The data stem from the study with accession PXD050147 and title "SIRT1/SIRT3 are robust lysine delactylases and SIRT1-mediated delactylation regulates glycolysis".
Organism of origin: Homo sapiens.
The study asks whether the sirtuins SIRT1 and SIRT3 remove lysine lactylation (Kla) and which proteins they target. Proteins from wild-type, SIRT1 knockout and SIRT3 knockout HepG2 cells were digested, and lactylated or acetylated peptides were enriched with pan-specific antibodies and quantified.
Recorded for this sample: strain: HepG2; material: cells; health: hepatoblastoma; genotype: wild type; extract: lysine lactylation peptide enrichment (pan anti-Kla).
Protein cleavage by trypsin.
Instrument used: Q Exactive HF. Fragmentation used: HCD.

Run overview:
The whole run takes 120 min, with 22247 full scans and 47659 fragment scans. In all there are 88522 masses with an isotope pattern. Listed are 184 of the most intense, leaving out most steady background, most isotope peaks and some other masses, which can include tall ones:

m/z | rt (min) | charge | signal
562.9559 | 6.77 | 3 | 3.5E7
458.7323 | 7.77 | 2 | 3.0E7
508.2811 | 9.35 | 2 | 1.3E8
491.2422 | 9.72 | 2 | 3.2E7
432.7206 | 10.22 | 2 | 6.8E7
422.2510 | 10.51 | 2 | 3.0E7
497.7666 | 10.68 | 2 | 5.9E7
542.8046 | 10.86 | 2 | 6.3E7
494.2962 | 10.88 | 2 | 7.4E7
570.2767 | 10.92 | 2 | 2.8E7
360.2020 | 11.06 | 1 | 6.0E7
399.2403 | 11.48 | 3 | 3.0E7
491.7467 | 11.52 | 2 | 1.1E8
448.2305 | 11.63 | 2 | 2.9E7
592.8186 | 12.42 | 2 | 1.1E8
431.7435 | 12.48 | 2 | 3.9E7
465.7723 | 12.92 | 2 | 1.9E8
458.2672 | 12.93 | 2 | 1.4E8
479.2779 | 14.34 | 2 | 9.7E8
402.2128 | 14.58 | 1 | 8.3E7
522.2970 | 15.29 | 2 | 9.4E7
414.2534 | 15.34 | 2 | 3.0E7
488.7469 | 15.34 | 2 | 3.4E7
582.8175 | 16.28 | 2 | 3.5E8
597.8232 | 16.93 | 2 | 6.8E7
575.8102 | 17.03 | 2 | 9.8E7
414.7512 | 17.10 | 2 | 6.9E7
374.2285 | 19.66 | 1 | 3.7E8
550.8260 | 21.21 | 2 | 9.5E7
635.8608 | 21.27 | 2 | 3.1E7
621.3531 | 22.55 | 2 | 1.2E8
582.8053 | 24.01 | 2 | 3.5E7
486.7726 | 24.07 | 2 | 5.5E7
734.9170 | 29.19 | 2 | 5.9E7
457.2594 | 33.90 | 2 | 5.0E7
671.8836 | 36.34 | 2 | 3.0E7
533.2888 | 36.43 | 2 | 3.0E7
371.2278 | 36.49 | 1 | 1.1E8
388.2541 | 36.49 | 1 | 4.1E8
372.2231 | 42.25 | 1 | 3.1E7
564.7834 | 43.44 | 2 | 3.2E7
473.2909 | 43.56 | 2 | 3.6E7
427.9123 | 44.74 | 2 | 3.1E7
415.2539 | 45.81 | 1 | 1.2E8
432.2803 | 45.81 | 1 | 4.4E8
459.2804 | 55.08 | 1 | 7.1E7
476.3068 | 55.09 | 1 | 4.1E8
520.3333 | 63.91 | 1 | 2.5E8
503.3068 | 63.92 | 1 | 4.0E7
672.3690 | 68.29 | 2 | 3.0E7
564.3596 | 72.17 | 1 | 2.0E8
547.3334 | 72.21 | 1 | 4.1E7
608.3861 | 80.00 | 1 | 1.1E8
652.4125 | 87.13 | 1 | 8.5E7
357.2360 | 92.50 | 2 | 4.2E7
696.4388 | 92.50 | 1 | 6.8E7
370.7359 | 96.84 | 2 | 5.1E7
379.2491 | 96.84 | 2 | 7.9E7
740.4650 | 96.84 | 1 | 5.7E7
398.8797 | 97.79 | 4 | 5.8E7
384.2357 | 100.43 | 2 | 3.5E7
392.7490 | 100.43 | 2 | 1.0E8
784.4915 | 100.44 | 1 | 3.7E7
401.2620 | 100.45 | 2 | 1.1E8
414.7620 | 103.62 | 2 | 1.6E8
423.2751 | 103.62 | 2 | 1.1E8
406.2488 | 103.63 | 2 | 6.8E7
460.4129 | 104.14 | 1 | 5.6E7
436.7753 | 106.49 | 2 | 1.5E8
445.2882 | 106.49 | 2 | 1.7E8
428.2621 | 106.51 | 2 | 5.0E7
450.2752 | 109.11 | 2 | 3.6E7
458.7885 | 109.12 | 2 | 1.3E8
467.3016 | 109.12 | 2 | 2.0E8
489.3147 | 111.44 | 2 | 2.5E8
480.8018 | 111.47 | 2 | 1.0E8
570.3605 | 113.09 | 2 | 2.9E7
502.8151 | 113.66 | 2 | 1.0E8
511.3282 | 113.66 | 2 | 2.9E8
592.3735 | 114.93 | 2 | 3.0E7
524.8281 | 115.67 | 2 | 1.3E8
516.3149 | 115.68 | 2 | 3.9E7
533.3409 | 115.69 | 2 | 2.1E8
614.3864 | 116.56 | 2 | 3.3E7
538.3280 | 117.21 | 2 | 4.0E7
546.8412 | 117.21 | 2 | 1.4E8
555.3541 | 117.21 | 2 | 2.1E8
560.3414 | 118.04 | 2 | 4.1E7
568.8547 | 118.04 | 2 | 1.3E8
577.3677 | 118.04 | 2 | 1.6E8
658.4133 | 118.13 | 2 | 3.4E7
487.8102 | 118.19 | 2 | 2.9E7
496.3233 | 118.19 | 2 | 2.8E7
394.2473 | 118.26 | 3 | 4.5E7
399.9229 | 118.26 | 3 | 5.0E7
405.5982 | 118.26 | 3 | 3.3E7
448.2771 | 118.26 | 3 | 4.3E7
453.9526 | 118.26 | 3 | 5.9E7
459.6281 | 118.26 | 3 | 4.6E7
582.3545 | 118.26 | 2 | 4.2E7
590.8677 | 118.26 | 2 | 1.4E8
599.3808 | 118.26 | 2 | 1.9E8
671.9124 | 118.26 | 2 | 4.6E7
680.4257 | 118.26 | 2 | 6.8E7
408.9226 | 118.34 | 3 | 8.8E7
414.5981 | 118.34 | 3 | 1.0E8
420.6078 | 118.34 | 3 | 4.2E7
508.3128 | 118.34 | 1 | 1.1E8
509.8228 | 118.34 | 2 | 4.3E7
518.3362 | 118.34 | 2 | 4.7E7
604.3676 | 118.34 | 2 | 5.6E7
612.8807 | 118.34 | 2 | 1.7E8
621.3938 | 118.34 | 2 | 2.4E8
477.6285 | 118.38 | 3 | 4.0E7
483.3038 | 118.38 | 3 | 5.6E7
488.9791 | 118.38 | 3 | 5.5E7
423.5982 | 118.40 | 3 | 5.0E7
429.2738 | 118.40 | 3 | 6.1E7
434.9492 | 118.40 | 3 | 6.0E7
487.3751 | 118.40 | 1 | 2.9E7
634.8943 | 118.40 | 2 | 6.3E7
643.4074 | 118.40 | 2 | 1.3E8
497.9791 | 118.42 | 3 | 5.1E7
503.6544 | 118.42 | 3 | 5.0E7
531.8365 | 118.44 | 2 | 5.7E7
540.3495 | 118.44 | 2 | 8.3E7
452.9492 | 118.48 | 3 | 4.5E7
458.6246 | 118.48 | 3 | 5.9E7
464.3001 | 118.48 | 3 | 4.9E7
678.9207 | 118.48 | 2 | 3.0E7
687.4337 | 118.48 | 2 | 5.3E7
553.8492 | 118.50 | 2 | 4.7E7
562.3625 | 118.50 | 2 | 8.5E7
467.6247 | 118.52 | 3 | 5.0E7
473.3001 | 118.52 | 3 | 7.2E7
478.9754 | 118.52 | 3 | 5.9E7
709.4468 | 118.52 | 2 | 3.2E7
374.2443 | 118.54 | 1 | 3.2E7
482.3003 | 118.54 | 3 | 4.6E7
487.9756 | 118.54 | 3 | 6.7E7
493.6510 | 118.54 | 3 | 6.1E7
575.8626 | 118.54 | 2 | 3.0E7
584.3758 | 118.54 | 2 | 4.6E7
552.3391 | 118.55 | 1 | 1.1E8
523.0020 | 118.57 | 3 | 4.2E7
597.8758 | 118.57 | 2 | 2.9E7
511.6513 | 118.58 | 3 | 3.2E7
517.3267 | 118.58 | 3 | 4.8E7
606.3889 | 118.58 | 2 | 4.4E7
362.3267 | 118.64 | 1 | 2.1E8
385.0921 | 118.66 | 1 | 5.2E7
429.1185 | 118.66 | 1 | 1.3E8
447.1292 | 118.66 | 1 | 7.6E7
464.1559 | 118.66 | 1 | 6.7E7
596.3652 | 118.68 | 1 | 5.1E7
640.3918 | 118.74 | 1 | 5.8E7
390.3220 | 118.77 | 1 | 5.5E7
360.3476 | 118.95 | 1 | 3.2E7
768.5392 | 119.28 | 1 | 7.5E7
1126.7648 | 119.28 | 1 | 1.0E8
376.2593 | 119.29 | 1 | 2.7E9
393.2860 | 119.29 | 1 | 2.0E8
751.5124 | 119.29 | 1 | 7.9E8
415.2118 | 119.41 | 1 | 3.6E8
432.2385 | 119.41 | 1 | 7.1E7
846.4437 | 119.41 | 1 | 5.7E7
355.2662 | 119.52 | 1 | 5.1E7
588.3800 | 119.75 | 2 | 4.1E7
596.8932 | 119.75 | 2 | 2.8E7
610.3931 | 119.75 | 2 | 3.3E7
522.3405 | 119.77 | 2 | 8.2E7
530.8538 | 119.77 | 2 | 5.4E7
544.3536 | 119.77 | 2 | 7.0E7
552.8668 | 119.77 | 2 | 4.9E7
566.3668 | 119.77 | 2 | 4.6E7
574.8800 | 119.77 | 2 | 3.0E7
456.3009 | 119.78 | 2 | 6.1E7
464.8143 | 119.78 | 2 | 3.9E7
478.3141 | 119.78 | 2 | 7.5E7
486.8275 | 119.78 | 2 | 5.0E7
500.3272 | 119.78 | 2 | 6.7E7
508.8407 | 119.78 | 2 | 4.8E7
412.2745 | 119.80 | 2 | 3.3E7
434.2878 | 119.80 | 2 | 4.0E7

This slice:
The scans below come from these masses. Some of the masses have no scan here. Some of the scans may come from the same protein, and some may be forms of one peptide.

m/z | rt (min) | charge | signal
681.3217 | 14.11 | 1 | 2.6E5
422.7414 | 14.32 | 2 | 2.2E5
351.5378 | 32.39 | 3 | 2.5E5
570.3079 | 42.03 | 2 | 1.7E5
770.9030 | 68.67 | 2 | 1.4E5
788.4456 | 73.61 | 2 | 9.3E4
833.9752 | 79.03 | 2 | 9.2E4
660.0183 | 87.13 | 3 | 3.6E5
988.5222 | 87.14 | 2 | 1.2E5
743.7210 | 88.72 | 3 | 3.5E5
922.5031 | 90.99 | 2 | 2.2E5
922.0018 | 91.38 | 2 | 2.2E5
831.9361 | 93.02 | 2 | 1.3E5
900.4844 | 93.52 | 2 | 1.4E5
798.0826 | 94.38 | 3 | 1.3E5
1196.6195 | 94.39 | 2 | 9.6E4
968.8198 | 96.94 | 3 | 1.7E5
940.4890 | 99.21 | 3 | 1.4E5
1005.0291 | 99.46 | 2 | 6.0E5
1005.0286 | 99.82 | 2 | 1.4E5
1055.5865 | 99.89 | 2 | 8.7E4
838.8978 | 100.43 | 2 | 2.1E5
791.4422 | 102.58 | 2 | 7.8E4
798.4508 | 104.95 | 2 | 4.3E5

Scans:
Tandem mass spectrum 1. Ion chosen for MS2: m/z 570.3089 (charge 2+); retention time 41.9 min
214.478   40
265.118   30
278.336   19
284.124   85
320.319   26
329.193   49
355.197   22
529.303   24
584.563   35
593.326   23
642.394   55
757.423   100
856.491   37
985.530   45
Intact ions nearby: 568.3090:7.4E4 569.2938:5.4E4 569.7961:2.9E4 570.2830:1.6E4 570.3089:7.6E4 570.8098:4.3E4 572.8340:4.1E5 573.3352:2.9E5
Explained peaks: [(284.124, "b3"), (329.193, "y3"), (355.197, "int. K(+72.02)GP"), (529.303, "y4"), (642.394, "y5"), (757.423, "y6"), (856.491, "y7"), (985.530, "y8")]
Top hit: GPEVDLK(+72.02)GPR
How sure: 90%
From: Neuroblast differentiation-associated protein AHNAK (AHNAK, Q09666)

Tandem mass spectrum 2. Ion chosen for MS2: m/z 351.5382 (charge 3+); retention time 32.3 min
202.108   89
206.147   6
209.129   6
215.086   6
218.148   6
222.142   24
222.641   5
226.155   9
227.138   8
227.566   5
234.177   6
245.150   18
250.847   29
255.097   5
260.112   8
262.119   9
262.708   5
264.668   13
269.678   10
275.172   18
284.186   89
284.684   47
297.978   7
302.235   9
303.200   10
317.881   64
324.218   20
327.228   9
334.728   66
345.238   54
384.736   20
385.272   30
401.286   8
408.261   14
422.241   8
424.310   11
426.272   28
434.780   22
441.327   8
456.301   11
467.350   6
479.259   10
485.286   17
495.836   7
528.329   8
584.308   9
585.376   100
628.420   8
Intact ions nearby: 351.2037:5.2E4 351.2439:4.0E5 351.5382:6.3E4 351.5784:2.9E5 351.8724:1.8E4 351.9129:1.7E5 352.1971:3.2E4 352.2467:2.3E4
Explained peaks: [(209.129, "b2-NH3"), (218.148, "y2"), (226.155, "b2"), (275.172, "y3"), (408.261, "b3-H2O"), (422.241, "y4"), (426.272, "b3"), (479.259, "y5")]
Top hit: KPK(+72.02)FGFGAK selected as M+1
How sure: 35%
From: Neuroblast differentiation-associated protein AHNAK (AHNAK, Q09666), if the peptide is right

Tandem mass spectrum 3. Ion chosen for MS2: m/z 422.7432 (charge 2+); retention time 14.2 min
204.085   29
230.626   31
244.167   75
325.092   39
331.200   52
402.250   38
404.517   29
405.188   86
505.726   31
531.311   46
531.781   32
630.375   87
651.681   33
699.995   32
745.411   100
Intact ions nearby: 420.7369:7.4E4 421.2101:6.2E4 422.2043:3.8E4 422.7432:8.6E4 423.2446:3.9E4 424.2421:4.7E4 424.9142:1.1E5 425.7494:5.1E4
Explained peaks: [(244.167, "y2"), (331.200, "y3"), (531.311, "y4"), (630.375, "y5"), (745.411, "y6")]
Top hit: VDVK(+72.02)SPK
How sure: 90%
From: Neuroblast differentiation-associated protein AHNAK (AHNAK, Q09666)

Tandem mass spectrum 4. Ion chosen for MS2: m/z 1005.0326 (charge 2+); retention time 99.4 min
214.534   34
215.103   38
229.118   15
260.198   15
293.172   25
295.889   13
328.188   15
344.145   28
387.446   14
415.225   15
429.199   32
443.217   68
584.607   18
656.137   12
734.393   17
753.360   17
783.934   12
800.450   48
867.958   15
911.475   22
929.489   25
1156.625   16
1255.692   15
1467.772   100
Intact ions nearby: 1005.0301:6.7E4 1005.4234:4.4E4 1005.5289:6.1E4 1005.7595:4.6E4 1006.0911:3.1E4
Explained peaks: [(215.103, "b2"), (229.118, "int. DI"), (260.198, "y2"), (328.188, "b3"), (344.145, "int. DID"), (443.217, "b4"), (734.393, "y13^2"), (783.934, "y14^2"), (800.450, "y7"), (911.475, "y8-H2O"), (929.489, "y8"), (1156.625, "y10"), (1255.692, "y11"), (1467.772, "y13")]
Top hit: VDIDVPDVNIEGPDAK(+72.02)LK
How sure: 65%
From: Neuroblast differentiation-associated protein AHNAK (AHNAK, Q09666), if the peptide is right

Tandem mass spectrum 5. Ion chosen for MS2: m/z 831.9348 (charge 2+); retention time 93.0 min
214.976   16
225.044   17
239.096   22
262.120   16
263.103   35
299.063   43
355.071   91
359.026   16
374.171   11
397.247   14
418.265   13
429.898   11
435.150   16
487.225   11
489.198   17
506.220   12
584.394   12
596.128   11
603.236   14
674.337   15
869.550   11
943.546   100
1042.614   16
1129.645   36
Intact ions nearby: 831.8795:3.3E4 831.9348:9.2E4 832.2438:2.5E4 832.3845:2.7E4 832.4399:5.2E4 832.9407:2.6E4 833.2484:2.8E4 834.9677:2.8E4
Explained peaks: [(397.247, "int. VPK(+72.02)"), (418.265, "y4"), (435.150, "b4"), (603.236, "b6-H2O"), (943.546, "y8"), (1042.614, "y9"), (1129.645, "y10")]
Top hit: GDFDVSVPK(+72.02)VEGTLK
How sure: 40%
From: Neuroblast differentiation-associated protein AHNAK (AHNAK, Q09666), if the peptide is right

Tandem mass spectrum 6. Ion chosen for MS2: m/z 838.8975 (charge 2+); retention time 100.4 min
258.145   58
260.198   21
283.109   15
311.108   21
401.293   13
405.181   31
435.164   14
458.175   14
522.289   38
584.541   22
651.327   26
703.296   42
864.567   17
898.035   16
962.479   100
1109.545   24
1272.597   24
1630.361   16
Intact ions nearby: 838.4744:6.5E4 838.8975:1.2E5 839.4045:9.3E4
Explained peaks: [(258.145, "b2"), (260.198, "y2"), (405.181, "b3"), (458.175, "int. M(+15.99)YF"), (522.289, "y4"), (651.327, "y5"), (962.479, "y8"), (1109.545, "y9"), (1272.597, "y10")]
Top hit: GK(+72.02)M(+15.99)YFPDVEFDIK
How sure: 90%
From: Neuroblast differentiation-associated protein AHNAK (AHNAK, Q09666)

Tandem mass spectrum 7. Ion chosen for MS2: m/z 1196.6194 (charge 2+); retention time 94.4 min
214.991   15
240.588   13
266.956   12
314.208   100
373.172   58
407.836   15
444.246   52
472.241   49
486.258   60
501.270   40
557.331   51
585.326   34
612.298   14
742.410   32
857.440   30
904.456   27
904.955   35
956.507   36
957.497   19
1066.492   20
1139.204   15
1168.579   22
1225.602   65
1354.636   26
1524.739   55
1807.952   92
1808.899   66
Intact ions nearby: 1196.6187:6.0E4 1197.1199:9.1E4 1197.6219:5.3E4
Explained peaks: [(314.208, "b2"), (373.172, "int. K(+72.02)GD"), (444.246, "y4"), (472.241, "int. K(+72.02)GDV"), (486.258, "b4"), (501.270, "y5"), (557.331, "a5"), (585.326, "b5"), (612.298, "y6-NH3"), (742.410, "y7"), (857.440, "y8"), (904.456, "y18^2"), (904.955, "y18^2 iso1"), (956.507, "y9"), (1168.579, "y11"), (1225.602, "y12"), (1354.636, "y13"), (1524.739, "y15")]
Top hit: IK(+72.02)GDVPSVGLEGPDVDLQGPEAK
How sure: 90%
From: Neuroblast differentiation-associated protein AHNAK (AHNAK, Q09666)

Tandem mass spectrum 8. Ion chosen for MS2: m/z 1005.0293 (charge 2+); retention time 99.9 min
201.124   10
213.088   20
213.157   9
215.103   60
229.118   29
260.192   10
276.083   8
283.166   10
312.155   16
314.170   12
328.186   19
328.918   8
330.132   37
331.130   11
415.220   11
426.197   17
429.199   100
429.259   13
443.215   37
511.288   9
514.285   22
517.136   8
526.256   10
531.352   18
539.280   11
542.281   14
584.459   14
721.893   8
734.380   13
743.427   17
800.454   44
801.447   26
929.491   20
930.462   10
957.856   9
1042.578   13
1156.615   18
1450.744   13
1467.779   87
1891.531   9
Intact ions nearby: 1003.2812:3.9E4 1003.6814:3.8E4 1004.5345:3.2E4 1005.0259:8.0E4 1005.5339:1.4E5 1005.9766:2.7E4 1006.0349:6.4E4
Explained peaks: [(201.124, "int. DI-CO"), (213.088, "int. PD"), (215.103, "b2"), (229.118, "int. DI"), (260.192, "y2"), (312.155, "int. PDV"), (314.170, "b3"), (328.186, "int. VDI"), (330.132, "int. DVD"), (426.197, "int. PDVN"), (429.199, "b4"), (443.215, "int. DVDI"), (514.285, "a5"), (531.352, "y4"), (539.280, "int. PDVNI"), (542.281, "b5"), (734.380, "y13^2"), (743.427, "y6"), (800.454, "y7"), (929.491, "y8"), (1042.578, "y9"), (1156.615, "y10"), (1450.744, "y13-NH3"), (1467.779, "y13")]
Top hit: VDVDIPDVNIEGPDAK(+72.02)LK
How sure: 70%
From: Neuroblast differentiation-associated protein AHNAK (AHNAK, Q09666), if the peptide is right

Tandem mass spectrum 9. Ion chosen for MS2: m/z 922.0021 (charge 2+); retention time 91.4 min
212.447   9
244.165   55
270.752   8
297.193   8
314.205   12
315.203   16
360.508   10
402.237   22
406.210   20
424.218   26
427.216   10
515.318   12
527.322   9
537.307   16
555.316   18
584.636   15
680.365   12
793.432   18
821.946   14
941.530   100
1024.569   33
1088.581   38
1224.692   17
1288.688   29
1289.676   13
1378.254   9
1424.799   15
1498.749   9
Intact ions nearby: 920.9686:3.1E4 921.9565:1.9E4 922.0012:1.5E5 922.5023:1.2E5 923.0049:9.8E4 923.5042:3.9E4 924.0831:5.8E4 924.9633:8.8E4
Explained peaks: [(244.165, "y2"), (297.193, "y3-H2O"), (315.203, "y3"), (402.237, "y4"), (424.218, "b5-H2O"), (515.318, "y5"), (527.322, "a6"), (537.307, "b6-H2O"), (555.316, "b6"), (793.432, "y14^2"), (821.946, "y15^2"), (941.530, "y9"), (1024.569, "y10-CH4SO"), (1088.581, "y10"), (1224.692, "y11-CH4SO"), (1288.688, "y11"), (1424.799, "y13-CH4SO")]
Top hit: LSGPSLK(+72.02)M(+15.99)PSLEISAPK
How sure: 90%
From: Neuroblast differentiation-associated protein AHNAK (AHNAK, Q09666)

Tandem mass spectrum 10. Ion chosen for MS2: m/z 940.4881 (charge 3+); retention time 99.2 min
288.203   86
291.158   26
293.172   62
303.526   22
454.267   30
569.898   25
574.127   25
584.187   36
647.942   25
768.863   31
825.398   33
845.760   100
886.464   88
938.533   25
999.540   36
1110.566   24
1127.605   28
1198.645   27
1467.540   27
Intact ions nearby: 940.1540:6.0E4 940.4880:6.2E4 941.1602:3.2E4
Explained peaks: [(288.203, "y2"), (454.267, "int. PGVK(+72.02)"), (845.760, "y24^3"), (886.464, "y8"), (999.540, "y9"), (1127.605, "y10"), (1198.645, "y11")]
Top hit: IGIPGVK(+72.02)M(+15.99)EGGGAEVHAQLPSLEGDLR selected as M+1
How sure: 40%
From: Neuroblast differentiation-associated protein AHNAK (AHNAK, Q09666), if the peptide is right

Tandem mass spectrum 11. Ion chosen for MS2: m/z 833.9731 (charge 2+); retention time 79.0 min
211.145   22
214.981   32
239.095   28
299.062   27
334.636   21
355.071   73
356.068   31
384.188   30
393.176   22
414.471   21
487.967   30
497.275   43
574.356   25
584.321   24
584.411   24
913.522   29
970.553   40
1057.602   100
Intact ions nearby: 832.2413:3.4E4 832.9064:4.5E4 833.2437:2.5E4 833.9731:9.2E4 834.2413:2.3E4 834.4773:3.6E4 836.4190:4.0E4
Explained peaks: [(211.145, "b2"), (384.188, "int. PTGQ"), (497.275, "b5"), (574.356, "y5"), (913.522, "y8"), (970.553, "y9"), (1057.602, "y10")]
Top hit: LPTGQISGPEIK(+72.02)GGLK
How sure: 35%
From: Neuroblast differentiation-associated protein AHNAK (AHNAK, Q09666), if the peptide is right

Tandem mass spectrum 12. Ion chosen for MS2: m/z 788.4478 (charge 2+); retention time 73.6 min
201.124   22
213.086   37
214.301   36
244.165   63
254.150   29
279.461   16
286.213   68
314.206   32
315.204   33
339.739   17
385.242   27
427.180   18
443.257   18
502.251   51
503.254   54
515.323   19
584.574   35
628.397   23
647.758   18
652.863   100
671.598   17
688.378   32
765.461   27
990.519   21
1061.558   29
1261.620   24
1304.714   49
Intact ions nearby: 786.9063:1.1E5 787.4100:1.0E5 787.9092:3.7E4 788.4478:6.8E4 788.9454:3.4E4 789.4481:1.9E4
Explained peaks: [(201.124, "b2"), (213.086, "int. PD"), (244.165, "y2"), (254.150, "b3-H2O"), (286.213, "int. LK(+72.02)-CO"), (314.206, "int. LK(+72.02)"), (315.204, "y3"), (385.242, "int. LK(+72.02)A"), (427.180, "int. PDVD"), (515.323, "y4"), (628.397, "y5"), (652.863, "y11^2"), (688.378, "y12^2"), (765.461, "y6"), (1061.558, "b10"), (1304.714, "y11")]
Top hit: VTAPDVDLHLK(+72.02)APK
How sure: 75%
From: Neuroblast differentiation-associated protein AHNAK (AHNAK, Q09666), if the peptide is right

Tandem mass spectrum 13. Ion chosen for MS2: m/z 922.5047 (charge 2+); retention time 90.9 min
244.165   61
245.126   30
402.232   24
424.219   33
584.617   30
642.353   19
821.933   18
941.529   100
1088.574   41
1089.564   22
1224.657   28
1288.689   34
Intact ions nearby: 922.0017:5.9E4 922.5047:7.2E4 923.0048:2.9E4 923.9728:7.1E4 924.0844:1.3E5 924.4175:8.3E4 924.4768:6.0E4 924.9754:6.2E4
Explained peaks: [(244.165, "y2"), (402.232, "y4"), (424.219, "b5-H2O"), (821.933, "y15^2"), (941.529, "y9"), (1088.574, "y10"), (1288.689, "y11")]
Top hit: LSGPSLK(+72.02)M(+15.99)PSLEISAPK selected as M+1
How sure: 40%
From: Neuroblast differentiation-associated protein AHNAK (AHNAK, Q09666), if the peptide is right

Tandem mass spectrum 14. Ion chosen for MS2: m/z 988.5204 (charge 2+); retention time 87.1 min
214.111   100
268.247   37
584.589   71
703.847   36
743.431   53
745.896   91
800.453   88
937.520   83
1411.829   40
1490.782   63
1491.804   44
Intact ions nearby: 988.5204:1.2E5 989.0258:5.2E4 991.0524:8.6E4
Explained peaks: [(743.431, "y6"), (745.896, "y13^2"), (800.453, "y7"), (937.520, "y8"), (1490.782, "y13")]
Top hit: VGIDTPDIDIHGPEGK(+72.02)LK
How sure: 35%
From: Neuroblast differentiation-associated protein AHNAK (AHNAK, Q09666), if the peptide is right

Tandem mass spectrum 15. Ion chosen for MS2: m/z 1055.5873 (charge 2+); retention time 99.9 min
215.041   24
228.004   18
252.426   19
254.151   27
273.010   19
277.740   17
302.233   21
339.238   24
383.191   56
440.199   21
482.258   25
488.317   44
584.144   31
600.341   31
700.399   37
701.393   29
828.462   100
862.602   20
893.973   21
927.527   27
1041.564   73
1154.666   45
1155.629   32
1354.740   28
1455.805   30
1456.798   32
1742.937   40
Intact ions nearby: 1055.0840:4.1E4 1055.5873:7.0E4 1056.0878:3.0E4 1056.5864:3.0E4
Explained peaks: [(254.151, "b3"), (383.191, "int. PGID"), (482.258, "b5"), (488.317, "y4"), (700.399, "y6"), (828.462, "y8"), (927.527, "y9"), (1041.564, "y10"), (1154.666, "y11"), (1455.805, "y13"), (1456.798, "y13 iso1"), (1742.937, "y16")]
Top hit: VPGIDATTK(+72.02)LNVGAPDVTLR selected as M+1
How sure: 90%
From: Neuroblast differentiation-associated protein AHNAK (AHNAK, Q09666)

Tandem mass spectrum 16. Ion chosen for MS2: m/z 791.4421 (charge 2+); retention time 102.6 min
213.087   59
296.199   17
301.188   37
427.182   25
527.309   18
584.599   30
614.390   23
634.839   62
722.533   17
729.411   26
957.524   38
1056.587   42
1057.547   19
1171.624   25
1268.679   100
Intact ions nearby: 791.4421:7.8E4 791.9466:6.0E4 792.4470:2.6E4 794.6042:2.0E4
Explained peaks: [(213.087, "int. PD"), (296.199, "b3-H2O"), (301.188, "y3"), (427.182, "int. PDVD"), (614.390, "y5"), (634.839, "y11^2"), (729.411, "y6"), (957.524, "y8"), (1056.587, "y9"), (1171.624, "y10"), (1268.679, "y11")]
Top hit: ISIPDVDLDLK(+72.02)GPK
How sure: 90%
From: Neuroblast differentiation-associated protein AHNAK (AHNAK, Q09666)

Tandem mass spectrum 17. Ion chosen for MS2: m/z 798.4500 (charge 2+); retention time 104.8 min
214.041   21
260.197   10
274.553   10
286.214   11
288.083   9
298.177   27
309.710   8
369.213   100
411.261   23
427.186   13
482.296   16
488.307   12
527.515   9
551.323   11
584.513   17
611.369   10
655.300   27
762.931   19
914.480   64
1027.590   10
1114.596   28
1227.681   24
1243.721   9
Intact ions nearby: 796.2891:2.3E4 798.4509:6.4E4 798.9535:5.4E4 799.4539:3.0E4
Explained peaks: [(260.197, "y2"), (298.177, "int. PK(+72.02)"), (369.213, "b3"), (411.261, "int. PK(+72.02)I"), (482.296, "b4"), (488.307, "y4"), (551.323, "b5-H2O"), (762.931, "y13^2"), (914.480, "y8"), (1114.596, "y10"), (1227.681, "y11")]
Top hit: APK(+72.02)ISIPDVDLDLK
How sure: 40%
From: Neuroblast differentiation-associated protein AHNAK (AHNAK, Q09666), if the peptide is right

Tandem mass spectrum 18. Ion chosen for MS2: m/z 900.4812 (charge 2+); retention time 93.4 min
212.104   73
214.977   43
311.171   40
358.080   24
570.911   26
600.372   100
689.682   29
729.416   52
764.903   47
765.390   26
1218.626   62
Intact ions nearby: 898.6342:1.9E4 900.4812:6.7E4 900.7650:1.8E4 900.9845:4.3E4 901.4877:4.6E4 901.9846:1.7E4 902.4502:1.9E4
Explained peaks: [(212.104, "int. PN"), (311.171, "int. PNV"), (600.372, "y5"), (729.416, "y6"), (764.903, "y13^2"), (1218.626, "y10")]
Top hit: ISAPNVDFNLEGPK(+72.02)VK
How sure: 35%
Close rivals: ISAPNVDFNLEGPKVK(+72.02) (5%)
The peaks do not settle the modification site.
From: Neuroblast differentiation-associated protein AHNAK (AHNAK, Q09666), if the peptide is right

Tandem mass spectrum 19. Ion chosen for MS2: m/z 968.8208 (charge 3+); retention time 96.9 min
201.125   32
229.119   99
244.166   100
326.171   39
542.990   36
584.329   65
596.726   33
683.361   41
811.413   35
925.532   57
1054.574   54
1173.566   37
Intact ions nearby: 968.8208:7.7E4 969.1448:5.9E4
Explained peaks: [(201.125, "a2"), (229.119, "b2"), (244.166, "y2"), (326.171, "int. PDI"), (584.329, "y10^2"), (811.413, "b8"), (925.532, "y8"), (1054.574, "y9")]
Top hit: VEAPSLDVHM(+15.99)DSPDINIEGPDVK(+72.02)IPK selected as M+1
How sure: 40%
From: Neuroblast differentiation-associated protein AHNAK (AHNAK, Q09666), if the peptide is right

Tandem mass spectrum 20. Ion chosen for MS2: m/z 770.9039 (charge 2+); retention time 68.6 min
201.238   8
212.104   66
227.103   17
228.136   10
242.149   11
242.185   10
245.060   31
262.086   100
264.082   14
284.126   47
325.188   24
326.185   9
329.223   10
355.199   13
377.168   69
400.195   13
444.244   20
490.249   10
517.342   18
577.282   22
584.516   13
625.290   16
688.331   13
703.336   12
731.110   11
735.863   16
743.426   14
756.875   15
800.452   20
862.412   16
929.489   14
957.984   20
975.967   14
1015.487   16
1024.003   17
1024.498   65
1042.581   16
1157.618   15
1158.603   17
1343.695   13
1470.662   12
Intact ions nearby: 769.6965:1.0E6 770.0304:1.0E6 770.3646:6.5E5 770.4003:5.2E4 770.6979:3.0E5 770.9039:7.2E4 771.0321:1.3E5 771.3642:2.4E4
Explained peaks: [(242.185, "y2-H2O"), (284.126, "b3"), (517.342, "y4"), (688.331, "b13-H2O^2"), (743.426, "y6"), (800.452, "y7"), (929.489, "y8"), (1042.581, "y9"), (1157.618, "y10")]
Top hit: GPEVDIEGPEGK(+72.02)LK selected as M+1
How sure: 60%
Close rivals: GPEVDIEGPEGKLK(+72.02) selected as M+1 (10%)
The peaks do not settle the modification site.
From: Neuroblast differentiation-associated protein AHNAK (AHNAK, Q09666), if the peptide is right

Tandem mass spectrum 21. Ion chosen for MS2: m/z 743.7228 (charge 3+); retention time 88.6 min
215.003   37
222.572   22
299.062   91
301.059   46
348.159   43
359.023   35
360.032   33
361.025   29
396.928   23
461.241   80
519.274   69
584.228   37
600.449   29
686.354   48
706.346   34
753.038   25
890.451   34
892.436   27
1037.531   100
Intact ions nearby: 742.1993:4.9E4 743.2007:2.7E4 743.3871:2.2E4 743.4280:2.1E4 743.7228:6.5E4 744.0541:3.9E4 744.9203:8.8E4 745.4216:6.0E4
Explained peaks: [(348.159, "b2"), (461.241, "b3"), (519.274, "y10^2"), (686.354, "b5"), (890.451, "b7"), (1037.531, "y10")]
Top hit: M(+15.99)K(+72.02)LPQFGISTPGSDLHVNAK selected as M+1
How sure: 40%
From: Neuroblast differentiation-associated protein AHNAK (AHNAK, Q09666), if the peptide is right

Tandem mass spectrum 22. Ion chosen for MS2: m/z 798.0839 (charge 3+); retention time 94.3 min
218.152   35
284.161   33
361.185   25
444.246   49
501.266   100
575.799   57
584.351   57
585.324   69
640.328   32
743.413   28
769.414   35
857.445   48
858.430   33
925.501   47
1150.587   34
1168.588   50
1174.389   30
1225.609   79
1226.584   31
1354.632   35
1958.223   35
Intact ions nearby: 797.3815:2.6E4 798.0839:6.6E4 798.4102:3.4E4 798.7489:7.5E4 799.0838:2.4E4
Explained peaks: [(218.152, "y2"), (284.161, "b5-H2O^2"), (444.246, "y4"), (501.266, "y5"), (575.799, "b11-NH3^2"), (585.324, "b5"), (769.414, "b7"), (857.445, "y8"), (925.501, "b9"), (1150.587, "b11-NH3"), (1168.588, "y11"), (1225.609, "y12"), (1354.632, "y13")]
Top hit: IK(+72.02)GDVPSVGLEGPDVDLQGPEAK
How sure: 40%
From: Neuroblast differentiation-associated protein AHNAK (AHNAK, Q09666), if the peptide is right

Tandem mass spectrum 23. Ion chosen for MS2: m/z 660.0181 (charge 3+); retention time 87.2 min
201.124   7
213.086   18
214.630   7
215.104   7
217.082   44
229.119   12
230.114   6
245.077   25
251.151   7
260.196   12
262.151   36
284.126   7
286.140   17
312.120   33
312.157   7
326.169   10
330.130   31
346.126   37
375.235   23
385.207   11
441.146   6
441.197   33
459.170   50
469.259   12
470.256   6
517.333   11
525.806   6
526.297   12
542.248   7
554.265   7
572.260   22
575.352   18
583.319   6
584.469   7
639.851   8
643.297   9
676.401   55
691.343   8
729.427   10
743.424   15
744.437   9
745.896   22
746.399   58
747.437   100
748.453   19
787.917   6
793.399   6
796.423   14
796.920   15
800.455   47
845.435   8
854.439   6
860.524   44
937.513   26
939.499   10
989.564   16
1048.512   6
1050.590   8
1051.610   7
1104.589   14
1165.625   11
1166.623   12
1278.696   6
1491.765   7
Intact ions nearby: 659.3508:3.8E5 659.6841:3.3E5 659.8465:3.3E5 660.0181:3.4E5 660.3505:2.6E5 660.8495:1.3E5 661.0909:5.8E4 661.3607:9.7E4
Explained peaks: [(260.196, "y2"), (284.126, "int. GPE"), (286.140, "int. GID"), (326.169, "int. PDI"), (385.207, "b4"), (441.197, "int. PDID"), (469.259, "y8^2"), (517.333, "y4"), (525.806, "y9^2"), (583.319, "b6"), (639.851, "y11^2"), (691.343, "int. PDIDIH"), (743.424, "y6"), (745.896, "y13^2"), (746.399, "y13^2 iso1"), (787.917, "y14-NH3^2"), (793.399, "b8-H2O"), (796.423, "y14^2"), (796.920, "y14^2 iso1"), (800.455, "y7"), (845.435, "y15-NH3^2"), (937.513, "y8"), (1050.590, "y9"), (1165.625, "y10"), (1166.623, "y10 iso1"), (1278.696, "y11")]
Top hit: VGIDTPDIDIHGPEGK(+72.02)LK selected as M+2
How sure: 90%
From: Neuroblast differentiation-associated protein AHNAK (AHNAK, Q09666)

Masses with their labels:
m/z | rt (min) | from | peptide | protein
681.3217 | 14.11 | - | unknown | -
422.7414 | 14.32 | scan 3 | VDVK(+72.02)SPK | AHNAK
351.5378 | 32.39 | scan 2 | KPK(+72.02)FGFGAK selected as M+1 (only a guess) | AHNAK, if the peptide is right
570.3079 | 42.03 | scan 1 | GPEVDLK(+72.02)GPR | AHNAK
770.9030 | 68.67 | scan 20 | GPEVDIEGPEGK(+72.02)LK selected as M+1 (uncertain) | AHNAK, if the peptide is right
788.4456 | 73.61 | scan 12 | VTAPDVDLHLK(+72.02)APK (uncertain) | AHNAK, if the peptide is right
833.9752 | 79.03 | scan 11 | LPTGQISGPEIK(+72.02)GGLK (only a guess) | AHNAK, if the peptide is right
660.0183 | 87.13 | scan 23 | VGIDTPDIDIHGPEGK(+72.02)LK selected as M+2 | AHNAK
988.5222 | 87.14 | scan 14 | VGIDTPDIDIHGPEGK(+72.02)LK (only a guess) | AHNAK, if the peptide is right
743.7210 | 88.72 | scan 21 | M(+15.99)K(+72.02)LPQFGISTPGSDLHVNAK selected as M+1 (only a guess) | AHNAK, if the peptide is right
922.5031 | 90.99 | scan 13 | LSGPSLK(+72.02)M(+15.99)PSLEISAPK selected as M+1 (only a guess) | AHNAK, if the peptide is right
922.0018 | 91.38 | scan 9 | LSGPSLK(+72.02)M(+15.99)PSLEISAPK | AHNAK
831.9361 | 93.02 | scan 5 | GDFDVSVPK(+72.02)VEGTLK (only a guess) | AHNAK, if the peptide is right
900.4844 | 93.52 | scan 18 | ISAPNVDFNLEGPK(+72.02)VK (only a guess) | AHNAK, if the peptide is right
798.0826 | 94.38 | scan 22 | IK(+72.02)GDVPSVGLEGPDVDLQGPEAK (only a guess) | AHNAK, if the peptide is right
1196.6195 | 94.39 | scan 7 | IK(+72.02)GDVPSVGLEGPDVDLQGPEAK | AHNAK
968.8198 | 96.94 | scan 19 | VEAPSLDVHM(+15.99)DSPDINIEGPDVK(+72.02)IPK selected as M+1 (only a guess) | AHNAK, if the peptide is right
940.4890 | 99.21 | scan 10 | IGIPGVK(+72.02)M(+15.99)EGGGAEVHAQLPSLEGDLR selected as M+1 (only a guess) | AHNAK, if the peptide is right
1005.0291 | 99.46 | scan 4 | VDIDVPDVNIEGPDAK(+72.02)LK (uncertain) | AHNAK, if the peptide is right
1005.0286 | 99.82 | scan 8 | VDVDIPDVNIEGPDAK(+72.02)LK (uncertain) | AHNAK, if the peptide is right
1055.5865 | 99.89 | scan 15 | VPGIDATTK(+72.02)LNVGAPDVTLR selected as M+1 | AHNAK
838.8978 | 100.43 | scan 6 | GK(+72.02)M(+15.99)YFPDVEFDIK | AHNAK
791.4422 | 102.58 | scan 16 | ISIPDVDLDLK(+72.02)GPK | AHNAK
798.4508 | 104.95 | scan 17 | APK(+72.02)ISIPDVDLDLK (only a guess) | AHNAK, if the peptide is right

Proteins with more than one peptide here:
- Scans 1, 3, 6, 7, 9, 15, 16 and 23: 8 peptides of Neuroblast differentiation-associated protein AHNAK (AHNAK, Q09666). These scans cover residues 4560-4577, 4849-4862, 4880-4889, 4899-4915, 5073-5079, 5086-5098, 5208-5230 and 5347-5366 of its 5890 residues. Scans 2, 4, 5, 8, 10, 11, 12, 13, 14, 17, 18, 19, 20, 21 and 22 may belong here too.